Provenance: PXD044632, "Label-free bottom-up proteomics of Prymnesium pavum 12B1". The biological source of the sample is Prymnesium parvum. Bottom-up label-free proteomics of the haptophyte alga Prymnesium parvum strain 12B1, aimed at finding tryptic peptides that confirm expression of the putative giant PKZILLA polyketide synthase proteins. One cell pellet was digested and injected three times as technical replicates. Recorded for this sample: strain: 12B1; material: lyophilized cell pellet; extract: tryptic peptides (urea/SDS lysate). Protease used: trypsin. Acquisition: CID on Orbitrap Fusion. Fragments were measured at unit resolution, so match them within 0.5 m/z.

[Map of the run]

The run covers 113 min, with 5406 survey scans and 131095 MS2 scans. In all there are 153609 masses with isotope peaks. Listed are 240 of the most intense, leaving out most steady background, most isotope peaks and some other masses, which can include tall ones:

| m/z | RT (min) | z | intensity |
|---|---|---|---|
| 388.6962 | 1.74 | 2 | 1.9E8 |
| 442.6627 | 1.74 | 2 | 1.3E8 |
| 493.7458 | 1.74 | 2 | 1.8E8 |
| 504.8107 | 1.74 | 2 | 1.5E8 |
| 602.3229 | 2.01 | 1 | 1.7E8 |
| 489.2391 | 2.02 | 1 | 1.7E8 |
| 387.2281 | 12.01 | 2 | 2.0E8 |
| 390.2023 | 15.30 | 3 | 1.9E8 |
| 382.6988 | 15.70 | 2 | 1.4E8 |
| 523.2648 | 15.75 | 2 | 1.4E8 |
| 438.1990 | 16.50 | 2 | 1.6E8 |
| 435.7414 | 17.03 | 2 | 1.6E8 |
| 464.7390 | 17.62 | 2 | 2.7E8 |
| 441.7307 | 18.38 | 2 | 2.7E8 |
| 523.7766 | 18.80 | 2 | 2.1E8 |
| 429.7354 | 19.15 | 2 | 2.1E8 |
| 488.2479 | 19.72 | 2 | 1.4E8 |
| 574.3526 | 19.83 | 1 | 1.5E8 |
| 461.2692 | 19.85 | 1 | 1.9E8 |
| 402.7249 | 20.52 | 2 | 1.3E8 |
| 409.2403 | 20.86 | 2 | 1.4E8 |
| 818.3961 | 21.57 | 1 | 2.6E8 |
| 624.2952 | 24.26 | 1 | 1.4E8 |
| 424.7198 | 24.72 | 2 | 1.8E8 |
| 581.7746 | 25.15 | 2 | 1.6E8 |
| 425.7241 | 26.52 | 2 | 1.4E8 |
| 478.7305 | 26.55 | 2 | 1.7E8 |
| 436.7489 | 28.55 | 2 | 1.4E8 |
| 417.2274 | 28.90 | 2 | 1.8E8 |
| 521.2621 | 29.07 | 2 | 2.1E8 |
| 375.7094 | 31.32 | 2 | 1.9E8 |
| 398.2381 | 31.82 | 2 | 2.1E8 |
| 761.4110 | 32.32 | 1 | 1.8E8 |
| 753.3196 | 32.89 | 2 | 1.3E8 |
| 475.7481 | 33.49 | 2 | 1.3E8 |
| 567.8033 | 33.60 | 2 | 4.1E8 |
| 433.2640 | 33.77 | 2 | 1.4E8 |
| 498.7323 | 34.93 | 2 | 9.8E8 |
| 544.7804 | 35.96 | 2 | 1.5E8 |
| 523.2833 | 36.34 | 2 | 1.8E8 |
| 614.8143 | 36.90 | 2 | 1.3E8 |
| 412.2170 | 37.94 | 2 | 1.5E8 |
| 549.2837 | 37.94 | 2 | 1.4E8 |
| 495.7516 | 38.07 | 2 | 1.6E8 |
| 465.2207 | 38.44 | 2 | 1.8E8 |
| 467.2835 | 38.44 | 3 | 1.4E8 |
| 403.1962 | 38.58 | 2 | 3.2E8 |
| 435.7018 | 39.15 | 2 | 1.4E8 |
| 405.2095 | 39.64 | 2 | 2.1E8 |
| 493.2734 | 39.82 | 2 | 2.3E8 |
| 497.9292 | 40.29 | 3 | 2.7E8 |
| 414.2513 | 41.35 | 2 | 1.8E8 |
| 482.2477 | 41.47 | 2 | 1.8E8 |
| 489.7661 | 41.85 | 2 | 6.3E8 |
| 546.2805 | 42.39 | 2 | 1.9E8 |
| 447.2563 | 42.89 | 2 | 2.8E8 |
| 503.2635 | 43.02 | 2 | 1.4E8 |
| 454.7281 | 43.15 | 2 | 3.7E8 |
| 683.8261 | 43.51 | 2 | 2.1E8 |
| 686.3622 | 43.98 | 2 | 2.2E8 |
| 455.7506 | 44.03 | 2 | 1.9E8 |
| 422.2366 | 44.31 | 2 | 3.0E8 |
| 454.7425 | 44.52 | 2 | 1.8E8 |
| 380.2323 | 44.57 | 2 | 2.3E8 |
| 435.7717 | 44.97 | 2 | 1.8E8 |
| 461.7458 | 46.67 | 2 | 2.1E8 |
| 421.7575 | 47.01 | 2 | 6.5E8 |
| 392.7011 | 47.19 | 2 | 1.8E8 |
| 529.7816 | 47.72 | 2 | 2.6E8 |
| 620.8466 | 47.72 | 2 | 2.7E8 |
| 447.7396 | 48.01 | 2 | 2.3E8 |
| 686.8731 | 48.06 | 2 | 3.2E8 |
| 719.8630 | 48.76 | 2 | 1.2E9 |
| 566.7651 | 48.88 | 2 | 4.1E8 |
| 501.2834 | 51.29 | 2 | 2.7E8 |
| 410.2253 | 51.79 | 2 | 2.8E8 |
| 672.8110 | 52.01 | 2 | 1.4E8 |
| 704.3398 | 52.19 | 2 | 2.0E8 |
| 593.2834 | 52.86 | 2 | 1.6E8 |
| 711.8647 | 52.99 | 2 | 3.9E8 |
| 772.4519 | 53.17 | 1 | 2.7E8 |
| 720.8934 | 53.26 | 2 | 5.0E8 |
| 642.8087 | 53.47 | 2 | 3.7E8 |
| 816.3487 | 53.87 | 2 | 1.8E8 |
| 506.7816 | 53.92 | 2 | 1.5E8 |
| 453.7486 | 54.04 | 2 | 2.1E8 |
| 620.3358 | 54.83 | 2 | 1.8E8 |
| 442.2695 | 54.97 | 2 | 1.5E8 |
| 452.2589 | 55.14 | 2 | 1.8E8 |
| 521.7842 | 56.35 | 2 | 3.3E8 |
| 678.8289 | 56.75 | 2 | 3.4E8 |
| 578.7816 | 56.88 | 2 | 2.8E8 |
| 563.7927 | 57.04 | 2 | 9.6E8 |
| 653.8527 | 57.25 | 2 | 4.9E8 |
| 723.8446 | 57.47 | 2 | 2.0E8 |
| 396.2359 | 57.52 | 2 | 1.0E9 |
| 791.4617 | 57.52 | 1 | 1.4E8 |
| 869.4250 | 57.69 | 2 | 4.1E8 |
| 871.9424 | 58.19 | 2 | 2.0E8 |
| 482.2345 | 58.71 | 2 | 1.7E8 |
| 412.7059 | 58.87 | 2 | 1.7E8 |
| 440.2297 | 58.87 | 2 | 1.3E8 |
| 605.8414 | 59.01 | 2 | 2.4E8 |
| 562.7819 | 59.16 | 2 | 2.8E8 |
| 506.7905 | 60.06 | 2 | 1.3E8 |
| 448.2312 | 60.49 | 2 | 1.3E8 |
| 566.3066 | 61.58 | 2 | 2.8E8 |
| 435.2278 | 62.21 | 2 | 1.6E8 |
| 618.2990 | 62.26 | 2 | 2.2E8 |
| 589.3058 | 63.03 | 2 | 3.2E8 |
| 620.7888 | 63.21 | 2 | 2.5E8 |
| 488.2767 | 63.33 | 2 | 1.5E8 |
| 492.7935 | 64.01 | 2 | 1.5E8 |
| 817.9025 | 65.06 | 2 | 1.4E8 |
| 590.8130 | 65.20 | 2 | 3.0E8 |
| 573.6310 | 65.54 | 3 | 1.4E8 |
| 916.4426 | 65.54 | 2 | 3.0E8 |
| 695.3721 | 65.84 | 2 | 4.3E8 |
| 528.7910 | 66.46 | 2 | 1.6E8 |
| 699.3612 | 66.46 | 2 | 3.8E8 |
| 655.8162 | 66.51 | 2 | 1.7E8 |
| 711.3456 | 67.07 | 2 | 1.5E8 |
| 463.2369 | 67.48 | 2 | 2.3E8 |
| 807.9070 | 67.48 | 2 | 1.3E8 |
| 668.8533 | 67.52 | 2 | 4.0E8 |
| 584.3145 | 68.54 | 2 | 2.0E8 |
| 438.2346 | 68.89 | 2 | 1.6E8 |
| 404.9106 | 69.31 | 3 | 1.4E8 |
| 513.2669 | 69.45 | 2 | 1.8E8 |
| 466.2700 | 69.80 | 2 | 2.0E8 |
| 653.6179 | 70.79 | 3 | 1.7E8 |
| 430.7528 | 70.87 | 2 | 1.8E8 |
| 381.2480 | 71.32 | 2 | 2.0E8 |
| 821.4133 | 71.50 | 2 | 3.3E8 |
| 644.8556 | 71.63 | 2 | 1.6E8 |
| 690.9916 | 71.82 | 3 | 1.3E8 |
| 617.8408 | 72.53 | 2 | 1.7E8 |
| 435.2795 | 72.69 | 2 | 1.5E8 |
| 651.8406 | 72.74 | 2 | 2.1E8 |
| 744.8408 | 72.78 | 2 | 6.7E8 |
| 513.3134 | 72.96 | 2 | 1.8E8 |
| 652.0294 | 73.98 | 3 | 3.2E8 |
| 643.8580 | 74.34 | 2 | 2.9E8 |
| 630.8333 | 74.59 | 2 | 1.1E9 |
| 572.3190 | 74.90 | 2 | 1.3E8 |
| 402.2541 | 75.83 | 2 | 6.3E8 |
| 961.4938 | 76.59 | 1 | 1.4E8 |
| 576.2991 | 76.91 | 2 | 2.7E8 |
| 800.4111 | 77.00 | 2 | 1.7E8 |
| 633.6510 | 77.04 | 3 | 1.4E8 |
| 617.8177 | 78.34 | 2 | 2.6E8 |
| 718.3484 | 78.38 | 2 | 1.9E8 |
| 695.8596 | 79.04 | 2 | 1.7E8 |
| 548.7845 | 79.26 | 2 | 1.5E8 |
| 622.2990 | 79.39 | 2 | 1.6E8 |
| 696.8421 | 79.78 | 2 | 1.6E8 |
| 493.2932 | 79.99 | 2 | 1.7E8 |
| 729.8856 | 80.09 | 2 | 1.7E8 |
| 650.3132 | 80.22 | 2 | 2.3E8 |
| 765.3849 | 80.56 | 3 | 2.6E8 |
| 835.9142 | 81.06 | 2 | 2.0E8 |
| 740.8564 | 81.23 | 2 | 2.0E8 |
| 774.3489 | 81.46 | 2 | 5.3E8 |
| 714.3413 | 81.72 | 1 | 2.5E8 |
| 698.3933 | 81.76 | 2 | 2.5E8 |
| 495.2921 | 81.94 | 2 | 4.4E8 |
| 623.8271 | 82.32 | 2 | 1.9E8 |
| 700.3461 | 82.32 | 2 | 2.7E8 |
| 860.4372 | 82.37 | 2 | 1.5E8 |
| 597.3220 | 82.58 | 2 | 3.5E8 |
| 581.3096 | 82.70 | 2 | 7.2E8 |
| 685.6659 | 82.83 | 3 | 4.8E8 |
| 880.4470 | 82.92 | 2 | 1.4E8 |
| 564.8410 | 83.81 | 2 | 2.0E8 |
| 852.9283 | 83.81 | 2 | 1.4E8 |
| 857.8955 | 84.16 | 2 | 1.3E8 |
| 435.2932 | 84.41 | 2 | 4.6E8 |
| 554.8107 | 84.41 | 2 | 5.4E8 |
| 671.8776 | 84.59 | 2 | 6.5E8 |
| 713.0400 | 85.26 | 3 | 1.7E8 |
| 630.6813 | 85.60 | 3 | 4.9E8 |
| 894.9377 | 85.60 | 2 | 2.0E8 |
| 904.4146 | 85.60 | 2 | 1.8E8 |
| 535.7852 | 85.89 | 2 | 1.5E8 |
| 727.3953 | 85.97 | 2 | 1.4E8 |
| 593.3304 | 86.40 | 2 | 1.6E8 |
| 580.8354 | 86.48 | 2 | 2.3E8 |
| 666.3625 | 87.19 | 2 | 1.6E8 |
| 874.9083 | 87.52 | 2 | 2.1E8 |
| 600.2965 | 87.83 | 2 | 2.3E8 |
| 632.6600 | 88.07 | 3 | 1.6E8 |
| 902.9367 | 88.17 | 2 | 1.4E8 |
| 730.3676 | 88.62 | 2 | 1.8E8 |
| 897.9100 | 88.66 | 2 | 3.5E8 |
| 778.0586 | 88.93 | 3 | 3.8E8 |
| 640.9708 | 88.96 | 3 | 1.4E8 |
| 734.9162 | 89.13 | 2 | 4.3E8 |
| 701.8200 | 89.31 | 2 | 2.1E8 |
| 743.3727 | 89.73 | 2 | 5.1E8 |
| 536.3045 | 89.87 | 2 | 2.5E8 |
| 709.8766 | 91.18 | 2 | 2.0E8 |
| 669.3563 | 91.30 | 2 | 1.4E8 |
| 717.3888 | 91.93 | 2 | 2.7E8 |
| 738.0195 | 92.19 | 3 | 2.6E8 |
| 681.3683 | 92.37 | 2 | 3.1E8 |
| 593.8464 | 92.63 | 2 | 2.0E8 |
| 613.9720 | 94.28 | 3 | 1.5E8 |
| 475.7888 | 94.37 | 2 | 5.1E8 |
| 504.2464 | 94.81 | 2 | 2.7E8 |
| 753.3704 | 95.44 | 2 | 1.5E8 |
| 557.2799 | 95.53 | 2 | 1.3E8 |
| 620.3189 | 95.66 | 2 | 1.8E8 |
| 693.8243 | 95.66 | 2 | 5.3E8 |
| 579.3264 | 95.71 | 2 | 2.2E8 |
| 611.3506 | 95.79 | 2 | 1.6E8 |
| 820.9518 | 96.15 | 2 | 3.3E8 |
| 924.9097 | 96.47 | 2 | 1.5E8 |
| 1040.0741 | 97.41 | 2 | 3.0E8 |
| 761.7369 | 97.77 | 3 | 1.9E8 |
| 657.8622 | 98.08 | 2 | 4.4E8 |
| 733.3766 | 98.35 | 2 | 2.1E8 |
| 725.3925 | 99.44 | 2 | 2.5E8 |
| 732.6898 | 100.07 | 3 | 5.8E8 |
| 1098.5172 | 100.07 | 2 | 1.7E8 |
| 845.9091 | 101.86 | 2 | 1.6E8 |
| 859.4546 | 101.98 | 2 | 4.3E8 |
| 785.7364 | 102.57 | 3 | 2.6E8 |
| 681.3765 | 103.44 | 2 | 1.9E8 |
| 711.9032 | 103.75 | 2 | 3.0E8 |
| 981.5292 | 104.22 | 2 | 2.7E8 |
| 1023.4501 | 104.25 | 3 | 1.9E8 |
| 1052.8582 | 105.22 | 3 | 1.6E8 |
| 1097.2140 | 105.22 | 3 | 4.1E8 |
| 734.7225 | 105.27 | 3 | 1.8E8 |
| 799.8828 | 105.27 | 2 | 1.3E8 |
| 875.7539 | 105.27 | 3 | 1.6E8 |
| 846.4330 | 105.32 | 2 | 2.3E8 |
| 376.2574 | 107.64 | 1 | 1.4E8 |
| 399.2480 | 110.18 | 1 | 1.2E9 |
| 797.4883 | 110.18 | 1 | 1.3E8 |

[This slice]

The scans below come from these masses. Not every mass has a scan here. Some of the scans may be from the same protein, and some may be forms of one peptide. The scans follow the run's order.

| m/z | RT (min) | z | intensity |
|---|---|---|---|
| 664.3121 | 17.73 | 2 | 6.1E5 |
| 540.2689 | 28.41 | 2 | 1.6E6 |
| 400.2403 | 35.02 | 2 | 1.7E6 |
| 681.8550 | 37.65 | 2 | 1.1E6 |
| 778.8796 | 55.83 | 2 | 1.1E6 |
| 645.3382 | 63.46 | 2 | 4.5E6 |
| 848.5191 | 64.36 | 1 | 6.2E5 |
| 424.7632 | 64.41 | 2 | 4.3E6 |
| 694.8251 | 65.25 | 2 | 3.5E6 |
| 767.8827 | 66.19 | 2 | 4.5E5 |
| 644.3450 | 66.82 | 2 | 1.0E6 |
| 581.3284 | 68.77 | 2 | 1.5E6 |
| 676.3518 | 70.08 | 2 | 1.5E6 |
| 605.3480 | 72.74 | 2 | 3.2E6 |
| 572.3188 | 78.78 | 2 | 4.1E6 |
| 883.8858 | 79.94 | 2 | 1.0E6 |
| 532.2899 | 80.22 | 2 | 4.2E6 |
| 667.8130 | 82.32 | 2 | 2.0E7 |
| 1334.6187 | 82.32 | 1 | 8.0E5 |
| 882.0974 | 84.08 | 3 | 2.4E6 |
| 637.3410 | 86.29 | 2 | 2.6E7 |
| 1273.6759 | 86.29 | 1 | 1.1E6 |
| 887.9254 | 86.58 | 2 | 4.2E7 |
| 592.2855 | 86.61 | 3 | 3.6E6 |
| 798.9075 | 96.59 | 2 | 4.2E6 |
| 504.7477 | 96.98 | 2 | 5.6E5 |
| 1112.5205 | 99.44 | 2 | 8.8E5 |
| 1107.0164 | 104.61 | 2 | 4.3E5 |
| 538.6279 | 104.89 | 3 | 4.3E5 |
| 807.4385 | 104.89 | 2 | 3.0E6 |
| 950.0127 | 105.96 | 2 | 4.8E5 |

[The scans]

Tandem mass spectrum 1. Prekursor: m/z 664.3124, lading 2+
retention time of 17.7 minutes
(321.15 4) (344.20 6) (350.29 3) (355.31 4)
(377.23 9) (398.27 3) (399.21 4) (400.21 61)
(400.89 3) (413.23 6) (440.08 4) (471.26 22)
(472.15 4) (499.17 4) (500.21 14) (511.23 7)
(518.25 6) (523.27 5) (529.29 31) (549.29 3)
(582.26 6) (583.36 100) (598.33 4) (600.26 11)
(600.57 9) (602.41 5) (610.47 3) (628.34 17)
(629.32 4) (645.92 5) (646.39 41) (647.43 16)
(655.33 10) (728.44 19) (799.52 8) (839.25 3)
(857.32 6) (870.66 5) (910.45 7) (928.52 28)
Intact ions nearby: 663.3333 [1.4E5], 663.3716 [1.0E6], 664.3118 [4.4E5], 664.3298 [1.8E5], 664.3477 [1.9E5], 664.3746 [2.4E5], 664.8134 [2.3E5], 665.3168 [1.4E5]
Proposed sequence: EAEQAAQEAPQR [very high]
Interpreted peaks: y3 at 400.21 | y4 at 471.26 | y4 13C at 472.15 | y9^2+ at 500.21 | b5-H2O at 511.23 | b5 at 529.29 | y5-NH3 or b6-NH3 at 583.36 | b6 or y5 at 600.26 | precursor-H2O^2+ at 655.33 | y6 or b7 at 728.44 | y7 at 799.52 | b8 at 857.32 | y8 at 870.66 | b9-H2O at 910.45 | b9 at 928.52

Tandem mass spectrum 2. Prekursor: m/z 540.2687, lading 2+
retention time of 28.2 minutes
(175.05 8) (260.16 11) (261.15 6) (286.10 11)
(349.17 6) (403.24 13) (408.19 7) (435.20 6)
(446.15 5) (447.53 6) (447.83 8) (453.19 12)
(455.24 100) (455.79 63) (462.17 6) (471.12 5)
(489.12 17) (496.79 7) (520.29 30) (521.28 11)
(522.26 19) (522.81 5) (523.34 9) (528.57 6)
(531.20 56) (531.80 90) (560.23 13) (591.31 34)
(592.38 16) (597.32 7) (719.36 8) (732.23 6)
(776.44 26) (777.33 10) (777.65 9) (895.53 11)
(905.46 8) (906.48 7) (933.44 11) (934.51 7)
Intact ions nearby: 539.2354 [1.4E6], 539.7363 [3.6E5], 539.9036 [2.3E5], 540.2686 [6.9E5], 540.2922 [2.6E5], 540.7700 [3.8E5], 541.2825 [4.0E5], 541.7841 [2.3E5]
Proposed sequence: SSEGQAPLYK [very high]
Interpreted peaks: b2 at 175.05 | b3-H2O at 286.10 | y8^2+ at 453.19 | b5-H2O at 471.12 | b5 at 489.12 | y9^2+ at 496.79 | y4 at 520.29 | y4 13C at 521.28 | precursor-H2O^2+ at 531.20 | b6 at 560.23 | y5 at 591.31 | y5 13C at 592.38 | y6 at 719.36 | y7 at 776.44 | y7 13C at 777.33 | b9 at 933.44 | b9 13C at 934.51

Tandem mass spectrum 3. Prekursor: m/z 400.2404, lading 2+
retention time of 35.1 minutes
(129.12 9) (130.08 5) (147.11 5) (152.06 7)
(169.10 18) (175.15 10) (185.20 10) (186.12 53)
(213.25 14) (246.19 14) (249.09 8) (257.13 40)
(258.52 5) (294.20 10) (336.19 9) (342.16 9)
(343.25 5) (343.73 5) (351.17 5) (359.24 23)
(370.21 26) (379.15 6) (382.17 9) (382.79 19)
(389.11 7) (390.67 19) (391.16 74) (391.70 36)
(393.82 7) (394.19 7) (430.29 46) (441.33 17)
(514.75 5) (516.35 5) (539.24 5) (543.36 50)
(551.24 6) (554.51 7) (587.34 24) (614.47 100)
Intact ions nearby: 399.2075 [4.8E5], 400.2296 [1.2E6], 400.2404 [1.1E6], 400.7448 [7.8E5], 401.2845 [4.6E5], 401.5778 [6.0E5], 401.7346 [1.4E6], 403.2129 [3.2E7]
Proposed sequence: GQALALAR [high]
Interpreted peaks: b2-NH3 at 169.10 | y1 at 175.15 | b2 at 186.12 | y2 at 246.19 | b3 at 257.13 | y3-NH3 or a4 at 342.16 | y3 at 359.24 | b4 at 370.21 | precursor-H2O^2+ at 391.16 | y4 at 430.29 | b5 at 441.33 | y5 at 543.36 | y6 at 614.47

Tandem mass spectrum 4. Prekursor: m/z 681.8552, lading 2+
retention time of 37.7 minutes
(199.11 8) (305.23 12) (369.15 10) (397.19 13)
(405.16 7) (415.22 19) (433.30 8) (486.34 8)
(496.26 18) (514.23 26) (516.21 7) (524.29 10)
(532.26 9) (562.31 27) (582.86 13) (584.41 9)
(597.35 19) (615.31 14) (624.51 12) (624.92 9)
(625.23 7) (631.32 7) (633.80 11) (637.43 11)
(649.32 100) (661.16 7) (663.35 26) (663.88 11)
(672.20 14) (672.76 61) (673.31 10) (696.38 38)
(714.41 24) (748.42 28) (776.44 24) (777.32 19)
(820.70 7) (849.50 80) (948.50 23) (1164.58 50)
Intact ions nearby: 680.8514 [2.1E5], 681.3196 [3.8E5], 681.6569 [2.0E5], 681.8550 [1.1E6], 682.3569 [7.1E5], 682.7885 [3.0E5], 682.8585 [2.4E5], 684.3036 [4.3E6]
Proposed sequence: VVSEVTVSEQSAK [very high]
Interpreted peaks: b2 at 199.11 | y3 at 305.23 | b4-H2O at 397.19 | b4 at 415.22 | y4 at 433.30 | a5 at 486.34 | b5-H2O at 496.26 | b5 at 514.23 | y5 at 562.31 | y11^2+ at 582.86 | b6-H2O at 597.35 | b6 at 615.31 | y6-H2O at 631.32 | y6 at 649.32 | precursor-H2O^2+ at 672.76 | b7-H2O at 696.38 | b7 at 714.41 | y7 at 748.42 | y8 at 849.50 | y9 at 948.50 | y11 at 1164.58

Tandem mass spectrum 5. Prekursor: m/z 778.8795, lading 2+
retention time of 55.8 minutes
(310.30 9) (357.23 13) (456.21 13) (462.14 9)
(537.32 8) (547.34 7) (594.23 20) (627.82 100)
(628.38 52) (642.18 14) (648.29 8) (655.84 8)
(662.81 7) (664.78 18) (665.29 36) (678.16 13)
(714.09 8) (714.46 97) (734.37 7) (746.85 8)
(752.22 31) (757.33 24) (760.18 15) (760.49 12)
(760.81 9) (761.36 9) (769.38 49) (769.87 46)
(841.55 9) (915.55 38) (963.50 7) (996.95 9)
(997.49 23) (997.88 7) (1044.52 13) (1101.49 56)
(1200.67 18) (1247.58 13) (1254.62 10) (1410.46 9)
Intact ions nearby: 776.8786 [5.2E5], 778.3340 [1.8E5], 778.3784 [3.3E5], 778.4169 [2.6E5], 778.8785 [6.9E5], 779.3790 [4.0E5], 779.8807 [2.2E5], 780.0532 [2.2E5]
Proposed sequence: VEQVGEGTYGQVYK [very high]
Interpreted peaks: y2 at 310.30 | b3 at 357.23 | b4 at 456.21 | y4 at 537.32 | y5 at 594.23 | b6 at 642.18 | y12-H2O^2+ at 655.84 | y12^2+ at 665.29 | y6 at 757.33 | precursor-H2O^2+ at 769.87 | y8 at 915.55 | b9 at 963.50 | y9 at 1044.52 | y10 at 1101.49 | y11 at 1200.67 | b12 at 1247.58 | b13 at 1410.46

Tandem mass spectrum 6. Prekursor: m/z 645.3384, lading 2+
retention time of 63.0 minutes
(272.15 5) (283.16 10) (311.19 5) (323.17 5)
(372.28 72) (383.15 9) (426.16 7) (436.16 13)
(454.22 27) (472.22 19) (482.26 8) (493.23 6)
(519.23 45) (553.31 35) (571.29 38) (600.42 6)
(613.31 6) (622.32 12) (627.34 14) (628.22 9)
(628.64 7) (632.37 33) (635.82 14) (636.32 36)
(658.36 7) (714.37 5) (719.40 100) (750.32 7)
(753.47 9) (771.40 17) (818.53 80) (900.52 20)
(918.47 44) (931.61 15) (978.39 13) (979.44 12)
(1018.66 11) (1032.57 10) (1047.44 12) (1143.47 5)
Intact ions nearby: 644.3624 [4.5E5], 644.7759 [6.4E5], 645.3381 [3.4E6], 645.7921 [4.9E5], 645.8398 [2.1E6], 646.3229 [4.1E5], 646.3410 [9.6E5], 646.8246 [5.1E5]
Proposed sequence: EAASLVSLM[Oxidation]PGAK [very high]
Interpreted peaks: b3 at 272.15 | y4 at 372.28 | b5-H2O at 454.22 | b5 at 472.22 | y5 at 519.23 | b6-H2O at 553.31 | b6 at 571.29 | y6 at 632.37 | precursor-H2O^2+ at 636.32 | b7 at 658.36 | y7 at 719.40 | b8-H2O at 753.47 | b8 at 771.40 | y8 at 818.53 | b9-H2O at 900.52 | b9 at 918.47 | y9 at 931.61 | y10 at 1018.66 | b12 at 1143.47

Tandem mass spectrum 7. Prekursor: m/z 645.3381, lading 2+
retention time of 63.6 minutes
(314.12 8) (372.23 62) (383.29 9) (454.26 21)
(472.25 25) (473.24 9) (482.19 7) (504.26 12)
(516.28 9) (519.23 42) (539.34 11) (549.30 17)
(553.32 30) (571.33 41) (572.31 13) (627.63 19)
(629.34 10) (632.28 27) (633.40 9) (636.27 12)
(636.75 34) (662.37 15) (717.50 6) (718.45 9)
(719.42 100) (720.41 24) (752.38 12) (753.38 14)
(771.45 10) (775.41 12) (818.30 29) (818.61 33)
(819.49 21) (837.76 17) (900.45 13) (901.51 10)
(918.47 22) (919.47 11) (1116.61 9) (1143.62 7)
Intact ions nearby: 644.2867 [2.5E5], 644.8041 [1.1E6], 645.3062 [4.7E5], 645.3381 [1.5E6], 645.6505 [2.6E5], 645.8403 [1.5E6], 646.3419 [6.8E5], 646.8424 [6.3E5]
Same precursor as scan 6. Shared peaks include scan 6's b6, b8, b9, y4, y5, y6, y7 and y8.
Proposed sequence: EAASLVSLM[Oxidation]PGAK [very high]
Interpreted peaks: y4 at 372.23 | b5-H2O at 454.26 | b5 at 472.25 | b5 13C at 473.24 | y5 at 519.23 | b6-H2O at 553.32 | b6 at 571.33 | b6 13C at 572.31 | y6 at 632.28 | y6 13C at 633.40 | precursor-H2O^2+ at 636.75 | y7 at 719.42 | y7 13C at 720.41 | b8-H2O at 753.38 | b8 at 771.45 | y8 at 818.61 | y8 13C at 819.49 | b9-H2O at 900.45 | b9 at 918.47 | b9 13C at 919.47

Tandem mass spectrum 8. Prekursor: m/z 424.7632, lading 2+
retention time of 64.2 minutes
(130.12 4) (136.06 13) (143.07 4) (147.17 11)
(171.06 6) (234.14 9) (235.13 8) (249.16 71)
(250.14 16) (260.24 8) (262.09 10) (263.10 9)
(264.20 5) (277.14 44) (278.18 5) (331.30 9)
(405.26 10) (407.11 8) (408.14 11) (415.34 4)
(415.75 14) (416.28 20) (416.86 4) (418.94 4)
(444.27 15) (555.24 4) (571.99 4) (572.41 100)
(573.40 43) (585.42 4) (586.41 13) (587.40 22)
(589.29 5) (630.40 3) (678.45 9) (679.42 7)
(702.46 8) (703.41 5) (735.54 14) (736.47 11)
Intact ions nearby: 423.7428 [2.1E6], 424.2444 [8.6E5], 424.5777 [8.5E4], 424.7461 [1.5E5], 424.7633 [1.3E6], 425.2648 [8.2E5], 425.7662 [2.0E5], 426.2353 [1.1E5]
Proposed sequence: LYQLAIK [very high]
Interpreted peaks: y1-NH3 at 130.12 | Imm-Y at 136.06 | y1 at 147.17 | a2 at 249.16 | y2 at 260.24 | b2 at 277.14 | y3 at 331.30 | b3 at 405.26 | precursor-H2O^2+ at 415.75 | y4 at 444.27 | y5 at 572.41 | y5 13C at 573.40 | b5 at 589.29 | b6 at 702.46 | y6 at 735.54

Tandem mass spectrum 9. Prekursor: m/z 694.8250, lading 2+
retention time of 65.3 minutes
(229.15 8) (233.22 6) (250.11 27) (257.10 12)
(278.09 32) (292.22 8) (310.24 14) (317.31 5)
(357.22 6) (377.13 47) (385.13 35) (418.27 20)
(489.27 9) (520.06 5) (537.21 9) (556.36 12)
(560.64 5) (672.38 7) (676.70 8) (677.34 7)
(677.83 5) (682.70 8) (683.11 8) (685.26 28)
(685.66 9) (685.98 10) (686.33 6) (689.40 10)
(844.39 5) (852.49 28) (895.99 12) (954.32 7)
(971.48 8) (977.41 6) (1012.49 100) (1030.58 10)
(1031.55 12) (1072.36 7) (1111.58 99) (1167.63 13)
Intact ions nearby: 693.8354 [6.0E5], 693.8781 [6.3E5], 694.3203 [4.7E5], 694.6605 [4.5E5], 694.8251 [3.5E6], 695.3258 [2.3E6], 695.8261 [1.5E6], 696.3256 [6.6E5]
Proposed sequence: NYVC[Carbamidomethyl]YEAATIGK [very high]
Interpreted peaks: a2 at 250.11 | b2 at 278.09 | y3 at 317.31 | b3 at 377.13 | y4 at 418.27 | y5 at 489.27 | b4-NH3 at 520.06 | b4 at 537.21 | y10^2+ at 556.36 | b5-NH3 at 683.11 | precursor-H2O^2+ at 685.98 | y7 at 689.40 | y8 at 852.49 | b8-NH3 at 954.32 | b8 at 971.48 | y9 at 1012.49 | b9 at 1072.36 | y10 at 1111.58 | b10-H2O at 1167.63

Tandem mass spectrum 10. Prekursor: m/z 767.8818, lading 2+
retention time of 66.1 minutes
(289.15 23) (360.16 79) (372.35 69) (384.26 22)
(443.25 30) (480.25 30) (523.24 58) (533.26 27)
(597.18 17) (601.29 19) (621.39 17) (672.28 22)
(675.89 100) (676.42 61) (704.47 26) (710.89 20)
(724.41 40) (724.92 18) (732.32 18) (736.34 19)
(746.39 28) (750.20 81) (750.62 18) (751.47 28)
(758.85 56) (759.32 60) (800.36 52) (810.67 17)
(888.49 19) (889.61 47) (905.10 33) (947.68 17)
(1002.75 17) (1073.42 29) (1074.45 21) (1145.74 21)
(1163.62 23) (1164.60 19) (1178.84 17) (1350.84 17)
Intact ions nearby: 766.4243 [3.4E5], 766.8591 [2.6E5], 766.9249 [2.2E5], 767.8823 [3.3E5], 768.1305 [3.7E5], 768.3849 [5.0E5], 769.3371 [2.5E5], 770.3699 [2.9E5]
Proposed sequence: WAGFATTGAASAAPQK [high]
Interpreted peaks: y3 or y8^2+ at 372.35 | y4 at 443.25 | b5 at 533.26 | y6 at 601.29 | y7 at 672.28 | precursor-H2O^2+ at 759.32 | y9 at 800.36 | y11 at 1002.75 | y12 at 1073.42 | b13 at 1163.62 | b13 13C at 1164.60

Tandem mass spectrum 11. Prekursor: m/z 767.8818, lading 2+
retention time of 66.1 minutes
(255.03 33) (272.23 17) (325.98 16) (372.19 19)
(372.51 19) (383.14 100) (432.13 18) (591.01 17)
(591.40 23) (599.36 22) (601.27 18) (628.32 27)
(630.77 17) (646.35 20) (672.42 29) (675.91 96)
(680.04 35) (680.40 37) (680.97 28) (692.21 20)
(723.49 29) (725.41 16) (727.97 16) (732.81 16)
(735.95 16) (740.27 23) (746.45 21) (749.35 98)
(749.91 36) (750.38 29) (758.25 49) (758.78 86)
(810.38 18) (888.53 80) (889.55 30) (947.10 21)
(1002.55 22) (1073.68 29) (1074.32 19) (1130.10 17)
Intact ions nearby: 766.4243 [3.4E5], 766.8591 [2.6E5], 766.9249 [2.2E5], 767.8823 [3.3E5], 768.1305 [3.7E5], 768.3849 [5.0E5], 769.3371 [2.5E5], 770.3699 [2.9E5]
Same precursor as scan 10 and at about the same time. The peaks in common include scan 10's y6, y7, y11 and y12.
Proposed sequence: WAGFATTGAASAAPQK [high]
Interpreted peaks: y3 at 372.19 | y6 at 601.27 | y7 at 672.42 | y8-H2O at 725.41 | precursor-H2O^2+ at 758.78 | y11 at 1002.55 | y12 at 1073.68

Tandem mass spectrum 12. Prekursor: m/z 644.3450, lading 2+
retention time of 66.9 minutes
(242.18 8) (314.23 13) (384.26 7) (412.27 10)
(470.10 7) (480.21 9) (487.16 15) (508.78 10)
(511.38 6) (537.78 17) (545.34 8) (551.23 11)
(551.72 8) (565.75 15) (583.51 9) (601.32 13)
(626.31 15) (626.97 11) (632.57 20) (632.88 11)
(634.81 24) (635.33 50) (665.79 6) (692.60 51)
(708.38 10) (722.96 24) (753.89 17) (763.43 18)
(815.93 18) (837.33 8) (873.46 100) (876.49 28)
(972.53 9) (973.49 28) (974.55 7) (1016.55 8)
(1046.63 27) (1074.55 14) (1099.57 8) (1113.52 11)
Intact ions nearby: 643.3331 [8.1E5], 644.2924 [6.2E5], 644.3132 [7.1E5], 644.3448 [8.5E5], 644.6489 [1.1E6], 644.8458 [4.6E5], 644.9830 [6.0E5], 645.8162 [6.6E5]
Proposed sequence: LQGILTDSDVAR [moderate]
Interpreted peaks: b2 at 242.18 | a4 at 384.26 | b4 at 412.27 | b6 at 626.31 | precursor-H2O^2+ at 635.33 | y7 at 763.43 | y8 at 876.49 | y9-NH3 at 972.53 | y10 at 1046.63 | b11 at 1113.52

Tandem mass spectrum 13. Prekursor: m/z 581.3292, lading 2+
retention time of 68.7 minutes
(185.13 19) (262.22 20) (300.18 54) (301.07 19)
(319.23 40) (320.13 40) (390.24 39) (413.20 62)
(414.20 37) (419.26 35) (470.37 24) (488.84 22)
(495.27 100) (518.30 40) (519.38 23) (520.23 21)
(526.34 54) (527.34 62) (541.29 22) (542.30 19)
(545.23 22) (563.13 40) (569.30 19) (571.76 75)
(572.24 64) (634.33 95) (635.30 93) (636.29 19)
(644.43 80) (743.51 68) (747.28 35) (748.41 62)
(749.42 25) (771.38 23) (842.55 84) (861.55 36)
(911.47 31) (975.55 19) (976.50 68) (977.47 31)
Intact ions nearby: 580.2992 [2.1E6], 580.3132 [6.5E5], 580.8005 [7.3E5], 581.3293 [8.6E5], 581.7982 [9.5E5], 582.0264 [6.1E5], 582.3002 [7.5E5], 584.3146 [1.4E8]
Proposed sequence: TAM[Oxidation]VVVDGIIK [very high]
Interpreted peaks: b3 at 320.13 | b4 at 419.26 | y9^2+ at 495.27 | b5 at 518.30 | y5 at 545.23 | precursor-H2O^2+ at 572.24 | y6 at 644.43 | y7 at 743.51 | b8-H2O at 771.38 | y8 at 842.55

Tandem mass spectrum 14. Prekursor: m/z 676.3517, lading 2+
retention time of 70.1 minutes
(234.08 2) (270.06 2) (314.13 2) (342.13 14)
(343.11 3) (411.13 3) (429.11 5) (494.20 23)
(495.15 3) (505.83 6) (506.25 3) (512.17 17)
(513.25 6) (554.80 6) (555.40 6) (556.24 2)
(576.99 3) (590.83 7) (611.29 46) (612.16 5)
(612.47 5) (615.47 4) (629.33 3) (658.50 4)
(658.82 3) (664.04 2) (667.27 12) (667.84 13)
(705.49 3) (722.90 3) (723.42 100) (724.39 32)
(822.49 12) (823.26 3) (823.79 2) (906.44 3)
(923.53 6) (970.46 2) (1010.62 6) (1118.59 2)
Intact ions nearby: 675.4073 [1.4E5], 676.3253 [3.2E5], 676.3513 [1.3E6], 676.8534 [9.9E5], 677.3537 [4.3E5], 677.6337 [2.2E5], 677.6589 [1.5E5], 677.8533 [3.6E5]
Proposed sequence: C[Pyro-carbamidomethyl]VVSTVPAHALSK [moderate]
Interpreted peaks: y2 at 234.08 | a3 at 314.13 | b3 at 342.13 | b4-H2O at 411.13 | b4 at 429.11 | b10-H2O^2+ at 494.20 | y10^2+ at 505.83 | b5-H2O at 512.17 | b5-H2O 13C at 513.25 | b6-H2O at 611.29 | b6-H2O 13C at 612.16 | b6 at 629.33 | precursor-H2O^2+ at 667.27 | y7-H2O at 705.49 | y7 at 723.42 | y7 13C at 724.39 | y8 at 822.49 | y9 at 923.53 | y10 at 1010.62 | b11 at 1118.59

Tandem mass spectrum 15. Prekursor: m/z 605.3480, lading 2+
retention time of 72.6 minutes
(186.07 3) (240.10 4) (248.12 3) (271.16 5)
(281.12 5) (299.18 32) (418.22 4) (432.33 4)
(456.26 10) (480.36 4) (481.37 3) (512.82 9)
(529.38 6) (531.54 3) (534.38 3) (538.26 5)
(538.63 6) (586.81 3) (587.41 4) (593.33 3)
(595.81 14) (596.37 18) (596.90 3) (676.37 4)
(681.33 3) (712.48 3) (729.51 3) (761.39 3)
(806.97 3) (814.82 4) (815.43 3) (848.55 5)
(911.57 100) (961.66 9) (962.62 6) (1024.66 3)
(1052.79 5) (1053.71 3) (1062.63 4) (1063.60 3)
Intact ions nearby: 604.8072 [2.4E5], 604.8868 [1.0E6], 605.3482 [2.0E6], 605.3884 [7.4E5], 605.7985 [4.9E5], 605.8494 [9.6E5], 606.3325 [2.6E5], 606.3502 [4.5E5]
Proposed sequence: NALPEGVLIQR [high]
Interpreted peaks: b2 at 186.07 | a3 at 271.16 | b3-H2O at 281.12 | b3 at 299.18 | y8^2+ at 456.26 | y9^2+ at 512.82 | y4 at 529.38 | precursor-H2O^2+ at 596.37 | b7 at 681.33 | y8 at 911.57 | y9 at 1024.66

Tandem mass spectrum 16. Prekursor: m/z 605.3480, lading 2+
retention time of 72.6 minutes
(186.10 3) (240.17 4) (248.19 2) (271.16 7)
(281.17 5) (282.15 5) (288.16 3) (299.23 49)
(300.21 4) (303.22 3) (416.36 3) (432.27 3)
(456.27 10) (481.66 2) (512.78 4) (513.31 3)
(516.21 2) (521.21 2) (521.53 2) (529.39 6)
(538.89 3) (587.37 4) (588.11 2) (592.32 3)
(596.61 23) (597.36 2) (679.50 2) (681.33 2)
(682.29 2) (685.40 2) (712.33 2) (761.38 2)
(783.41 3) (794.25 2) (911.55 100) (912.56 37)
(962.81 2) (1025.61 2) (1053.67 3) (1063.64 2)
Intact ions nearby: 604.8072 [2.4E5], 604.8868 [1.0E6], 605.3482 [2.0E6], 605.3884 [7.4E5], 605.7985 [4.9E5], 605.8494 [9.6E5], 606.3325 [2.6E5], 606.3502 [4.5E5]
The same precursor as scan 15 and at about the same time. Recurring here: that scan's b2, b3, b7, y4, y8, y8^2+ and y9^2+.
Proposed sequence: NALPEGVLIQR [very high]
Interpreted peaks: b2 at 186.10 | a3 at 271.16 | b3-H2O at 281.17 | b3-NH3 at 282.15 | b3 at 299.23 | y2 at 303.22 | y3 at 416.36 | y8^2+ at 456.27 | y9^2+ at 512.78 | y4 at 529.39 | precursor-H2O^2+ at 596.61 | b7 at 681.33 | y6 at 685.40 | y8 at 911.55 | y8 13C at 912.56

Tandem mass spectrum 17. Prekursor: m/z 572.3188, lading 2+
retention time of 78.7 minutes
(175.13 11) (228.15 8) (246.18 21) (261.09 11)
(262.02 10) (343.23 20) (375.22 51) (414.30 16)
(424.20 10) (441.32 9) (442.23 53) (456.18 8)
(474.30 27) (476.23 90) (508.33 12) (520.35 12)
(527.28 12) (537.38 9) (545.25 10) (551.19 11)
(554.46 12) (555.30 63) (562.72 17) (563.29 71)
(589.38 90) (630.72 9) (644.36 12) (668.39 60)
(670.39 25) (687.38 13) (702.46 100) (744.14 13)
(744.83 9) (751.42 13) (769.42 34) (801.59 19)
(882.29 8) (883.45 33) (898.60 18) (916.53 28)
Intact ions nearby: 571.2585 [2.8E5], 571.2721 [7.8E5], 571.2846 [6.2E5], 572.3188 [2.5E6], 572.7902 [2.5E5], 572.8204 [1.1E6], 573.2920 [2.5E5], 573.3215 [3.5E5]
Proposed sequence: AGVDVLLTEAR [very high]
Interpreted peaks: y1 at 175.13 | b3 at 228.15 | y2 at 246.18 | b4 at 343.23 | y3 at 375.22 | a5 at 414.30 | b5-H2O at 424.20 | b5 at 442.23 | y4 at 476.23 | y9^2+ at 508.33 | b6 at 555.30 | precursor-H2O^2+ at 563.29 | y5 at 589.38 | b7 at 668.39 | y6 at 702.46 | b8-H2O at 751.42 | b8 at 769.42 | y7 at 801.59 | b9 at 898.60 | y8 at 916.53

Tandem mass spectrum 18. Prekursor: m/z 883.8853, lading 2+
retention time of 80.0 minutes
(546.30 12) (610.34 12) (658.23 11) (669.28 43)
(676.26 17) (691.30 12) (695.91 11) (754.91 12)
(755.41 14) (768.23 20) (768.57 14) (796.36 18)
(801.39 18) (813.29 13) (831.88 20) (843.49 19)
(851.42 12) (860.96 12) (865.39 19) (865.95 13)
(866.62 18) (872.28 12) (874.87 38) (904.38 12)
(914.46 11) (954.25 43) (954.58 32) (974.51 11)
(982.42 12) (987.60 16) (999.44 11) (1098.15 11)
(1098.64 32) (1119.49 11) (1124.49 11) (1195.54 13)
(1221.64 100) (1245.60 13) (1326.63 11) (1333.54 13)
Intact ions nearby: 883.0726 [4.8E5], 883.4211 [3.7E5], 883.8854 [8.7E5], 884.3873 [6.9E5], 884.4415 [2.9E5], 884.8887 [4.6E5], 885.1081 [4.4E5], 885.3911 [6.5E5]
Proposed sequence: AEANC[Carbamidomethyl]PGLWVC[Carbamidomethyl]GNYR [high]
Interpreted peaks: b5 at 546.30 | y5 at 669.28 | y11^2+ at 691.30 | y6 at 768.23 | b8-NH3 at 796.36 | b8 at 813.29 | precursor-H2O^2+ at 874.87 | y7 at 954.25 | b9-NH3 at 982.42 | b9 at 999.44 | b10 at 1098.64 | y9 at 1124.49 | y10 at 1221.64

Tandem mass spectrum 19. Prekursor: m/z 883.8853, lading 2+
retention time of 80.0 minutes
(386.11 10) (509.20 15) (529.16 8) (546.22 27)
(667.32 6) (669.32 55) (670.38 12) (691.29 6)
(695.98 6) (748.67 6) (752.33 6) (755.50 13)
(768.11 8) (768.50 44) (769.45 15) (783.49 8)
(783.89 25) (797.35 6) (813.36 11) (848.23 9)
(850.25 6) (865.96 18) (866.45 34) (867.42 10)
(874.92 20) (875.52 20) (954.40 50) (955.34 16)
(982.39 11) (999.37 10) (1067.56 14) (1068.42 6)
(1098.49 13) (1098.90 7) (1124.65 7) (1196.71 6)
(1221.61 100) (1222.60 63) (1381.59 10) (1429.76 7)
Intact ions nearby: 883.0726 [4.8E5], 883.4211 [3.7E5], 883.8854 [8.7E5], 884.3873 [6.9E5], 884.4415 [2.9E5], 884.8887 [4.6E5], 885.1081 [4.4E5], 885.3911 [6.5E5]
Same precursor as scan 18 and at about the same time. The peaks in common include scan 18's b9, b10, y5, y6, y7, y9, y10 and y11^2+.
Proposed sequence: AEANC[Carbamidomethyl]PGLWVC[Carbamidomethyl]GNYR [very high]
Interpreted peaks: b4 at 386.11 | y4 at 509.20 | b5-NH3 at 529.16 | b5 at 546.22 | y5 at 669.32 | y5 13C at 670.38 | y11^2+ at 691.29 | y12^2+ at 748.67 | y6 at 768.50 | y6 13C at 769.45 | y13^2+ at 783.89 | b8 at 813.36 | y14^2+ at 848.23 | precursor-H2O^2+ at 874.92 | y7 at 954.40 | y7 13C at 955.34 | b9-NH3 at 982.39 | b9 at 999.37 | y8 at 1067.56 | y8 13C at 1068.42 | b10 at 1098.49 | y9 at 1124.65 | y10 at 1221.61 | y10 13C at 1222.60 | y11 at 1381.59 | b13 at 1429.76

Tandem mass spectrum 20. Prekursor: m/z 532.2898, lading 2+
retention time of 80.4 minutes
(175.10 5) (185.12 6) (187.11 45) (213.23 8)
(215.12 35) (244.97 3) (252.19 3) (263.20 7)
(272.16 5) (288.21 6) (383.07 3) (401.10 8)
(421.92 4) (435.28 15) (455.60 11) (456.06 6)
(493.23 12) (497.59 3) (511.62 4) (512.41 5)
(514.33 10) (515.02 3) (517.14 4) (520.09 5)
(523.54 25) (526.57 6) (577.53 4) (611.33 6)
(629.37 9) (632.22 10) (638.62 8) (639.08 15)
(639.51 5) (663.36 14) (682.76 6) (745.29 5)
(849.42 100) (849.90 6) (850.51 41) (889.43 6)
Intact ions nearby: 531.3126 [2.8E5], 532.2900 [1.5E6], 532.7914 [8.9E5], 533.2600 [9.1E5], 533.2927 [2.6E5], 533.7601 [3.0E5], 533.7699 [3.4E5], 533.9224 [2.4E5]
Proposed sequence: TLGEEVFLR [very high]
Interpreted peaks: y1 at 175.10 | a2 at 187.11 | b2 at 215.12 | b3 at 272.16 | y2 at 288.21 | b4 at 401.10 | y3 at 435.28 | precursor-H2O^2+ at 523.54 | b6-H2O at 611.33 | b6 at 629.37 | y5 at 663.36 | y7 at 849.42 | b8 at 889.43

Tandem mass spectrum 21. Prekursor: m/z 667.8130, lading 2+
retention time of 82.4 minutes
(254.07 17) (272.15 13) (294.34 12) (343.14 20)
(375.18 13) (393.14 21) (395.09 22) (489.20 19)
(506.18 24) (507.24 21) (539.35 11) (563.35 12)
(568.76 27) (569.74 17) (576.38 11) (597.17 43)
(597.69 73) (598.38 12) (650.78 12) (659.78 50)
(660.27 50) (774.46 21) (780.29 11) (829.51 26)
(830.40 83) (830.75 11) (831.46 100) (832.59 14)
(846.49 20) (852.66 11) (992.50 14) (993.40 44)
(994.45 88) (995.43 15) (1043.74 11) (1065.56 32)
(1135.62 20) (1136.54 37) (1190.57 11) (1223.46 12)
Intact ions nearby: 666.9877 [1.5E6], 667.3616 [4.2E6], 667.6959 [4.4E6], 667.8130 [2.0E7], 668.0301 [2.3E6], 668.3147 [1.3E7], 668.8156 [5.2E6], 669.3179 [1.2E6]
Proposed sequence: ISAAYGSFDEFK [high]
Interpreted peaks: b3-H2O at 254.07 | b3 at 272.15 | y2 at 294.34 | b4 at 343.14 | b5 at 506.18 | b6 at 563.35 | precursor-NH3^2+ at 659.78 | y7 at 829.51 | y8 at 992.50

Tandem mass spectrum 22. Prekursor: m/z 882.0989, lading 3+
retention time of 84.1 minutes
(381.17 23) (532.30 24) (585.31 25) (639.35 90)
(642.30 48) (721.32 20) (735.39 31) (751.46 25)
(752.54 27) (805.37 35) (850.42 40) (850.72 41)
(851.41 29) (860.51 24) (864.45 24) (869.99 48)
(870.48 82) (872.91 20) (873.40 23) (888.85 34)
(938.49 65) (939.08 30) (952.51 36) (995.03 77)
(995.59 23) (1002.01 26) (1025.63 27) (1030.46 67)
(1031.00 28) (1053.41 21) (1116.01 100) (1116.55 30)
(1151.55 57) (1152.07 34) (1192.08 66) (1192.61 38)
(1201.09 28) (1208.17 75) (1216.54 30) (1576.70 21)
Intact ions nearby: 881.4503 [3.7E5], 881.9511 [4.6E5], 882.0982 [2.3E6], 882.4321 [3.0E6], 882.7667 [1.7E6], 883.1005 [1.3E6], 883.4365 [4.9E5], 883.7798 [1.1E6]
Proposed sequence: QTIAGNALVGSYC[Carbamidomethyl]QMSNQGALVHPK [very high]
Interpreted peaks: y3 at 381.17 | b6 at 585.31 | b7-NH3 at 639.35 | y7 at 721.32 | y13^2+ at 735.39 | b8-H2O at 751.46 | b8-NH3 at 752.54 | b9-H2O at 850.42 | y15^2+ at 860.51 | y16^2+ at 888.85 | y17^2+ at 938.49 | y18^2+ at 995.03 | y19^2+ at 1030.46 | y21^2+ at 1116.01 | y22^2+ at 1151.55 | b23-H2O^2+ at 1192.08 | b23^2+ at 1201.09 | y23^2+ at 1208.17 | b15-H2O at 1576.70

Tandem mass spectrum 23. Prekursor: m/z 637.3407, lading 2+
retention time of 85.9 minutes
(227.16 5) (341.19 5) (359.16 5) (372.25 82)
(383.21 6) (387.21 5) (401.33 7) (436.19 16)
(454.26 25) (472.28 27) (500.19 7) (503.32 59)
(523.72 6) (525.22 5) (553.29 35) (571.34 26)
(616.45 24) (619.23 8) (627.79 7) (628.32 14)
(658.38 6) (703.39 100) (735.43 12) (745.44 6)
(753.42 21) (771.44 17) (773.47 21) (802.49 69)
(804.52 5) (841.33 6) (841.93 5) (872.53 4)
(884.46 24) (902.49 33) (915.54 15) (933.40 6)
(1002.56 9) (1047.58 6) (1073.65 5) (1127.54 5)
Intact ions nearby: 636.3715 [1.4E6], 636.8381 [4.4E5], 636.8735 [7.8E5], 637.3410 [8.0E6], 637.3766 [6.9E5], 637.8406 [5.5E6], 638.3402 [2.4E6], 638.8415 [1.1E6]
Compared with scan 7, the neutral mass is about 15.99 Da lighter. Recurring here: scan 7's b5, b6, b8 and y4. Shifted by that mass: that scan's b9 to 902.49, y5 to 503.32, y6 to 616.45, y7 to 703.39, y8 to 802.49.
Proposed sequence: EAASLVSLMPGAK [very high]
Interpreted peaks: b4-H2O at 341.19 | b4 at 359.16 | y4 at 372.25 | b5-H2O at 454.26 | b5 at 472.28 | y5 at 503.32 | b6-H2O at 553.29 | b6 at 571.34 | y6 at 616.45 | precursor-H2O^2+ at 628.32 | b7 at 658.38 | y7 at 703.39 | b8-H2O at 753.42 | b8 at 771.44 | y8 at 802.49 | b9-H2O at 884.46 | b9 at 902.49 | y9 at 915.54 | y10 at 1002.56 | y11 at 1073.65

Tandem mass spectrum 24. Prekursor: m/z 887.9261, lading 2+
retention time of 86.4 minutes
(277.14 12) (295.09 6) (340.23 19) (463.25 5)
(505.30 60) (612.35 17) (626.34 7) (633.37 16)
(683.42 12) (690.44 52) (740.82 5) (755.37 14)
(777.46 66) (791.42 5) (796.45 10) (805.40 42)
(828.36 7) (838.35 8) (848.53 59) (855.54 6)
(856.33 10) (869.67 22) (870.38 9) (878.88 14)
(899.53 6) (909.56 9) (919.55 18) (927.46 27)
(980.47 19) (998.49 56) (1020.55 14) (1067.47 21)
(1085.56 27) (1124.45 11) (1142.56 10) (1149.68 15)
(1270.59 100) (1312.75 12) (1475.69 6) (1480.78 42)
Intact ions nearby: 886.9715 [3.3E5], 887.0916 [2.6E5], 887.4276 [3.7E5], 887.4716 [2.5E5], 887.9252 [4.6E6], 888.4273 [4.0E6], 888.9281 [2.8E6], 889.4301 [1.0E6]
Proposed sequence: VAEYYETAASGKPIEF [very high]
Interpreted peaks: y2-H2O at 277.14 | y2 at 295.09 | b4 at 463.25 | y4 at 505.30 | b5 at 626.34 | y5 at 633.37 | y6 at 690.44 | b14^2+ at 740.82 | b6 at 755.37 | y7 at 777.46 | b15^2+ at 805.40 | a7 at 828.36 | y8 at 848.53 | b7 at 856.33 | precursor-H2O^2+ at 878.88 | a8 at 899.53 | b8-H2O at 909.56 | y9 at 919.55 | b8 at 927.46 | b9-H2O at 980.47 | b9 at 998.49 | y10 at 1020.55 | b10-H2O at 1067.47 | b10 at 1085.56 | b11-H2O at 1124.45 | b11 at 1142.56 | y11 at 1149.68 | b12 at 1270.59 | y12 at 1312.75 | y13 at 1475.69 | b14 at 1480.78

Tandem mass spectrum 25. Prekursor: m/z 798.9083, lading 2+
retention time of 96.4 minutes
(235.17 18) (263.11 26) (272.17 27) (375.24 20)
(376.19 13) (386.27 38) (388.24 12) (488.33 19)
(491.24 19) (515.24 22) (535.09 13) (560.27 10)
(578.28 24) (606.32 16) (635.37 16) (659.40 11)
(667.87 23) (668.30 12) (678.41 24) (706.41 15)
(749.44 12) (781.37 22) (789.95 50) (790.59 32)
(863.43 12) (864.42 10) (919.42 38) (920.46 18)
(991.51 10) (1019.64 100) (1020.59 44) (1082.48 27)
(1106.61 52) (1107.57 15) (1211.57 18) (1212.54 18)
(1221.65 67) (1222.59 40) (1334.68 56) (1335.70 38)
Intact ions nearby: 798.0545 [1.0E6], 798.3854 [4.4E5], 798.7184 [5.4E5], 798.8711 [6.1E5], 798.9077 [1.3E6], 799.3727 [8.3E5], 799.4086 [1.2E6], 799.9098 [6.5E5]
Proposed sequence: VYLDSPSEAFILDK [very high]
Interpreted peaks: a2 at 235.17 | b2 at 263.11 | y3 at 375.24 | b3 at 376.19 | y4 at 488.33 | b4 at 491.24 | b5-H2O at 560.27 | b5 at 578.28 | y5 at 635.37 | y12^2+ at 667.87 | y6 at 706.41 | y13^2+ at 749.44 | precursor-H2O^2+ at 789.95 | a8 at 863.43 | y9 at 1019.64 | y9 13C at 1020.59 | y10 at 1106.61 | y10 13C at 1107.57 | y11 at 1221.65 | y12 at 1334.68

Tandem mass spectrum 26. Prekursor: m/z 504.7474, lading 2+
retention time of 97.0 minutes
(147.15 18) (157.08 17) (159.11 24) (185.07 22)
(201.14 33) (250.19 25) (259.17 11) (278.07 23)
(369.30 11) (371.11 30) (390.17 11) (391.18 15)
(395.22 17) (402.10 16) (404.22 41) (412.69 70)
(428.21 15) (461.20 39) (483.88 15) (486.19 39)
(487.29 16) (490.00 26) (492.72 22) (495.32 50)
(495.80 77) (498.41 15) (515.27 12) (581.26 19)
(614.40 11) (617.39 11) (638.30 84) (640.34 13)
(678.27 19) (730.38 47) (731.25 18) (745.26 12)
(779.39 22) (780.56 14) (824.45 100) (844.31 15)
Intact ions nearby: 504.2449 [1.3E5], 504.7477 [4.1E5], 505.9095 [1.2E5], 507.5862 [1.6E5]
Proposed sequence: SPWGWFTK [very high]
Interpreted peaks: y1 at 147.15 | a2 at 157.08 | Imm-W at 159.11 | b2 at 185.07 | b3 at 371.11 | y3 at 395.22 | y6^2+ at 412.69 | b4 at 428.21 | y7^2+ at 461.20 | precursor-H2O^2+ at 495.80 | y4 at 581.26 | b5 at 614.40 | y5 at 638.30 | y6 at 824.45 | b7-H2O at 844.31

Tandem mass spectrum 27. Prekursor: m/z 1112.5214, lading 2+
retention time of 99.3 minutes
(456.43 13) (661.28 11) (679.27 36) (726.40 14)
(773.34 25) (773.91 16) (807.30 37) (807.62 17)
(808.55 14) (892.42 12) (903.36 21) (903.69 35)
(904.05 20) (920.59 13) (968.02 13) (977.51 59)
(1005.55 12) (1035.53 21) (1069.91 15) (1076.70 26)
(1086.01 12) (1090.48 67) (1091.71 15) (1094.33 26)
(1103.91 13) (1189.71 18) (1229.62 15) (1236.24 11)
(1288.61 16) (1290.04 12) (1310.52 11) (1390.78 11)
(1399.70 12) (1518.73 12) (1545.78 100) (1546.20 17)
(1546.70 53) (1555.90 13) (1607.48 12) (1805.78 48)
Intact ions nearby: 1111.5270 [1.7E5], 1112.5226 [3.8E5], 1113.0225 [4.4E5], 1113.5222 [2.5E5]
Proposed sequence: TSTEPYPC[Carbamidomethyl]VVLGLTDDEATR [very high]
Interpreted peaks: b6-H2O at 661.28 | b6 at 679.27 | y14^2+ at 773.34 | y7 at 807.30 | y16^2+ at 903.69 | y8 at 920.59 | y17^2+ at 968.02 | y9 at 977.51 | b9 at 1035.53 | y10 at 1090.48 | y11 at 1189.71 | b11-H2O at 1229.62 | y12 at 1288.61 | b13-H2O at 1399.70 | b14 at 1518.73 | y14 at 1545.78 | y16 at 1805.78

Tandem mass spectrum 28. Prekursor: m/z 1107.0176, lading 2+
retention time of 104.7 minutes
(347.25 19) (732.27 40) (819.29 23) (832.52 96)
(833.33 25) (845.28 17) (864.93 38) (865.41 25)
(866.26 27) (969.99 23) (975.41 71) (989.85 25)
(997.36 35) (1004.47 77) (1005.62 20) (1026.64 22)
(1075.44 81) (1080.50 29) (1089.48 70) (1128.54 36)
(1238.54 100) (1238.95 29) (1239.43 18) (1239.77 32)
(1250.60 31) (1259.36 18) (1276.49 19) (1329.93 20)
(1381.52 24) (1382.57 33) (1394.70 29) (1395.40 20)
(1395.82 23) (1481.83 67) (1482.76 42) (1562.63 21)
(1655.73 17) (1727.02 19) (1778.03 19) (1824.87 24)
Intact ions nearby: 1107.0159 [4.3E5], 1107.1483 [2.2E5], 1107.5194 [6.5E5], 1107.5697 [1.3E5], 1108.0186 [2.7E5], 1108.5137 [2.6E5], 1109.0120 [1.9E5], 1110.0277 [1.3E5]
Proposed sequence: C[Carbamidomethyl]IDPFVSGVYAGDPQTLSMR [high]
Interpreted peaks: b6 at 732.27 | b7 at 819.29 | y7 at 832.52 | y7 13C at 833.33 | b9 at 975.41 | y9 at 1004.47 | y9 13C at 1005.62 | y10 at 1075.44 | y11 at 1238.54 | b13 at 1381.52 | y13 at 1394.70 | y14 at 1481.83 | y14 13C at 1482.76 | y15-H2O at 1562.63 | y17 at 1824.87

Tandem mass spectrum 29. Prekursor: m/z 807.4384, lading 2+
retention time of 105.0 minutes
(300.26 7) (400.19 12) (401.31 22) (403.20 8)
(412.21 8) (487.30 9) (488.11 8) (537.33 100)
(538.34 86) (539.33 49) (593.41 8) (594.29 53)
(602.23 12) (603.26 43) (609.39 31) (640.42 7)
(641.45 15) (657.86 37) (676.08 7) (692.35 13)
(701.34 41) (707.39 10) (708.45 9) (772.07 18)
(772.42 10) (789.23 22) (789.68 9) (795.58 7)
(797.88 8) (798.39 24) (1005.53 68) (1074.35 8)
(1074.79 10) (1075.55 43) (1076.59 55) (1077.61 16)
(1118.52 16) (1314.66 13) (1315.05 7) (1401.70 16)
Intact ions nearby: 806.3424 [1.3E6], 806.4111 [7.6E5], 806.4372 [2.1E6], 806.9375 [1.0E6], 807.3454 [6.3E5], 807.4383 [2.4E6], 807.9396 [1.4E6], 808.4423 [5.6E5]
Proposed sequence: VLSPVLPEAAEVFDK [high]
Interpreted peaks: b3 at 300.26 | b6 at 609.39 | y12^2+ at 657.86 | y13-H2O^2+ at 692.35 | y13^2+ at 701.34 | precursor-H2O^2+ at 798.39 | y9 at 1005.53 | y10 at 1118.52 | y12 at 1314.66 | y13 at 1401.70

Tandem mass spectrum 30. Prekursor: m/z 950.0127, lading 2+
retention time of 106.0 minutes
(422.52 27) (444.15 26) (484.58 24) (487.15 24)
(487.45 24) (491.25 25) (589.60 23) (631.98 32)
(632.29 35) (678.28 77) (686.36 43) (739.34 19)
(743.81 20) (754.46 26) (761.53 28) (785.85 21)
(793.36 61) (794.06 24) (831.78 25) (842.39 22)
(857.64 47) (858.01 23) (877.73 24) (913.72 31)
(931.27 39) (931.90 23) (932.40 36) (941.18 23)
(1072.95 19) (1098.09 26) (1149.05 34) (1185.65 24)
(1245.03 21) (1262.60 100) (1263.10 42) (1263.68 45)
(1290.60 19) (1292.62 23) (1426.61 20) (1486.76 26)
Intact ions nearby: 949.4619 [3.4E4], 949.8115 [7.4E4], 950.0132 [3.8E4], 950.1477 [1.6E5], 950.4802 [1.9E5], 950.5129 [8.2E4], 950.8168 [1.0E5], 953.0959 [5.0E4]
Proposed sequence: not identified

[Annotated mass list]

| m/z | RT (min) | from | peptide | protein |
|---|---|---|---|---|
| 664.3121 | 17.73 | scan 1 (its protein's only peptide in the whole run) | EAEQAAQEAPQR | Uncharacterized protein (A0AB34IF38) (rests on one peptide) |
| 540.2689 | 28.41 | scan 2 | SSEGQAPLYK | Uncharacterized protein (A0AB34ITT5) |
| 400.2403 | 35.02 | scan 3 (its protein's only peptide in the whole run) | GQALALAR | FAD-binding FR-type domain-containing protein (A0AB34IRN5) (rests on one peptide) |
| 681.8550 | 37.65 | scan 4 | VVSEVTVSEQSAK | Aspartoacylase (A0AB34K621) |
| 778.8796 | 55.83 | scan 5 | VEQVGEGTYGQVYK | Protein kinase domain-containing protein (A0AB34IIK1) |
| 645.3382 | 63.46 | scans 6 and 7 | EAASLVSLM[Oxidation]PGAK | superoxide dismutase (A0AB34JCU8) |
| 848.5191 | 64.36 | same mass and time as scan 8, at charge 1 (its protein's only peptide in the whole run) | LYQLAIK | phosphatidate cytidylyltransferase (A0AB34IM91) (rests on one peptide) |
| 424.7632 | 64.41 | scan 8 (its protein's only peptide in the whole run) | LYQLAIK | phosphatidate cytidylyltransferase (A0AB34IM91) (rests on one peptide) |
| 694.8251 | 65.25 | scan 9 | NYVC[Carbamidomethyl]YEAATIGK | glucose-6-phosphate 1-epimerase (A0AB34JSC0) |
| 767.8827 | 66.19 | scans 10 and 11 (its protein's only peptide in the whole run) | WAGFATTGAASAAPQK | Uncharacterized protein (A0AB34K679) (rests on one peptide) |
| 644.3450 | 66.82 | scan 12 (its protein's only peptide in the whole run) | LQGILTDSDVAR (uncertain) | CBS domain-containing protein (A0AB34IXX4), if the peptide is right (rests on one peptide) |
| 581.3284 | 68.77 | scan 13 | TAM[Oxidation]VVVDGIIK | Uncharacterized protein (A0AB34JJW2) |
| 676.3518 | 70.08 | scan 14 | C[Pyro-carbamidomethyl]VVSTVPAHALSK (uncertain) | Protoporphyrinogen oxidase (A0AB34K745), if the peptide is right |
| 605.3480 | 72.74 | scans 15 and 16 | NALPEGVLIQR | EIF6 |
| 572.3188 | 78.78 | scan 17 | AGVDVLLTEAR | Protoporphyrinogen oxidase (A0AB34K745) |
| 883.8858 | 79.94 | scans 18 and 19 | AEANC[Carbamidomethyl]PGLWVC[Carbamidomethyl]GNYR | Protoporphyrinogen oxidase (A0AB34K745) |
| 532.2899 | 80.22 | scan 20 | TLGEEVFLR | Protoporphyrinogen oxidase (A0AB34K745) |
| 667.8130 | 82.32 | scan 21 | ISAAYGSFDEFK | superoxide dismutase (A0AB34JCU8) |
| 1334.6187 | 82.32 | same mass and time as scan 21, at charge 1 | ISAAYGSFDEFK | superoxide dismutase (A0AB34JCU8) |
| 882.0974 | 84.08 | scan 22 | QTIAGNALVGSYC[Carbamidomethyl]QMSNQGALVHPK | EIF6 |
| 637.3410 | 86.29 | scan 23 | EAASLVSLMPGAK | superoxide dismutase (A0AB34JCU8) |
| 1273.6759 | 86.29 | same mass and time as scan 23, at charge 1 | EAASLVSLMPGAK | superoxide dismutase (A0AB34JCU8) |
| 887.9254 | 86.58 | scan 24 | VAEYYETAASGKPIEF | superoxide dismutase (A0AB34JCU8) |
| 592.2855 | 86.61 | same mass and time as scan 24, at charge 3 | VAEYYETAASGKPIEF | superoxide dismutase (A0AB34JCU8) |
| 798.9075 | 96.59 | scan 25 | VYLDSPSEAFILDK | glucose-6-phosphate 1-epimerase (A0AB34JSC0) |
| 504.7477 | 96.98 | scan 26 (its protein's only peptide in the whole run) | SPWGWFTK | Large ribosomal subunit protein uL2m (A0AB34JM54) (rests on one peptide) |
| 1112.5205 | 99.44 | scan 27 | TSTEPYPC[Carbamidomethyl]VVLGLTDDEATR | glucose-6-phosphate 1-epimerase (A0AB34JSC0) |
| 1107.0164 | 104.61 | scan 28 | C[Carbamidomethyl]IDPFVSGVYAGDPQTLSMR | Protoporphyrinogen oxidase (A0AB34K745) |
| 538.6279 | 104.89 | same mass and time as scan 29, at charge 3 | VLSPVLPEAAEVFDK | Protoporphyrinogen oxidase (A0AB34K745) |
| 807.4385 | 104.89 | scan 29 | VLSPVLPEAAEVFDK | Protoporphyrinogen oxidase (A0AB34K745) |
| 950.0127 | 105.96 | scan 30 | unlabelled | - |

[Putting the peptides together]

- Scans 6, 7, 21, 23 and 24: 3 peptides of superoxide dismutase (AB1Y20_003092, A0AB34JCU8). These scans cover residues 123-135, 172-183 and 264-279 of its 279 residues.
- Scans 9, 25 and 27: 3 peptides of glucose-6-phosphate 1-epimerase (AB1Y20_018758, A0AB34JSC0). These scans cover residues 93-112, 201-214 and 253-264 of its 295 residues.
- Scans 15, 16 and 22: 2 peptides of Eukaryotic translation initiation factor 6 (EIF6, A0AB34IBB6). These scans cover residues 86-96 and 140-164 of its 244 residues.
- Scans 17, 18, 19, 20, 28 and 29: 5 peptides of Protoporphyrinogen oxidase (AB1Y20_010338, A0AB34K745). These scans cover residues 84-94, 223-251, 386-400 and 547-561 of its 587 residues. Scan 14 may belong here too.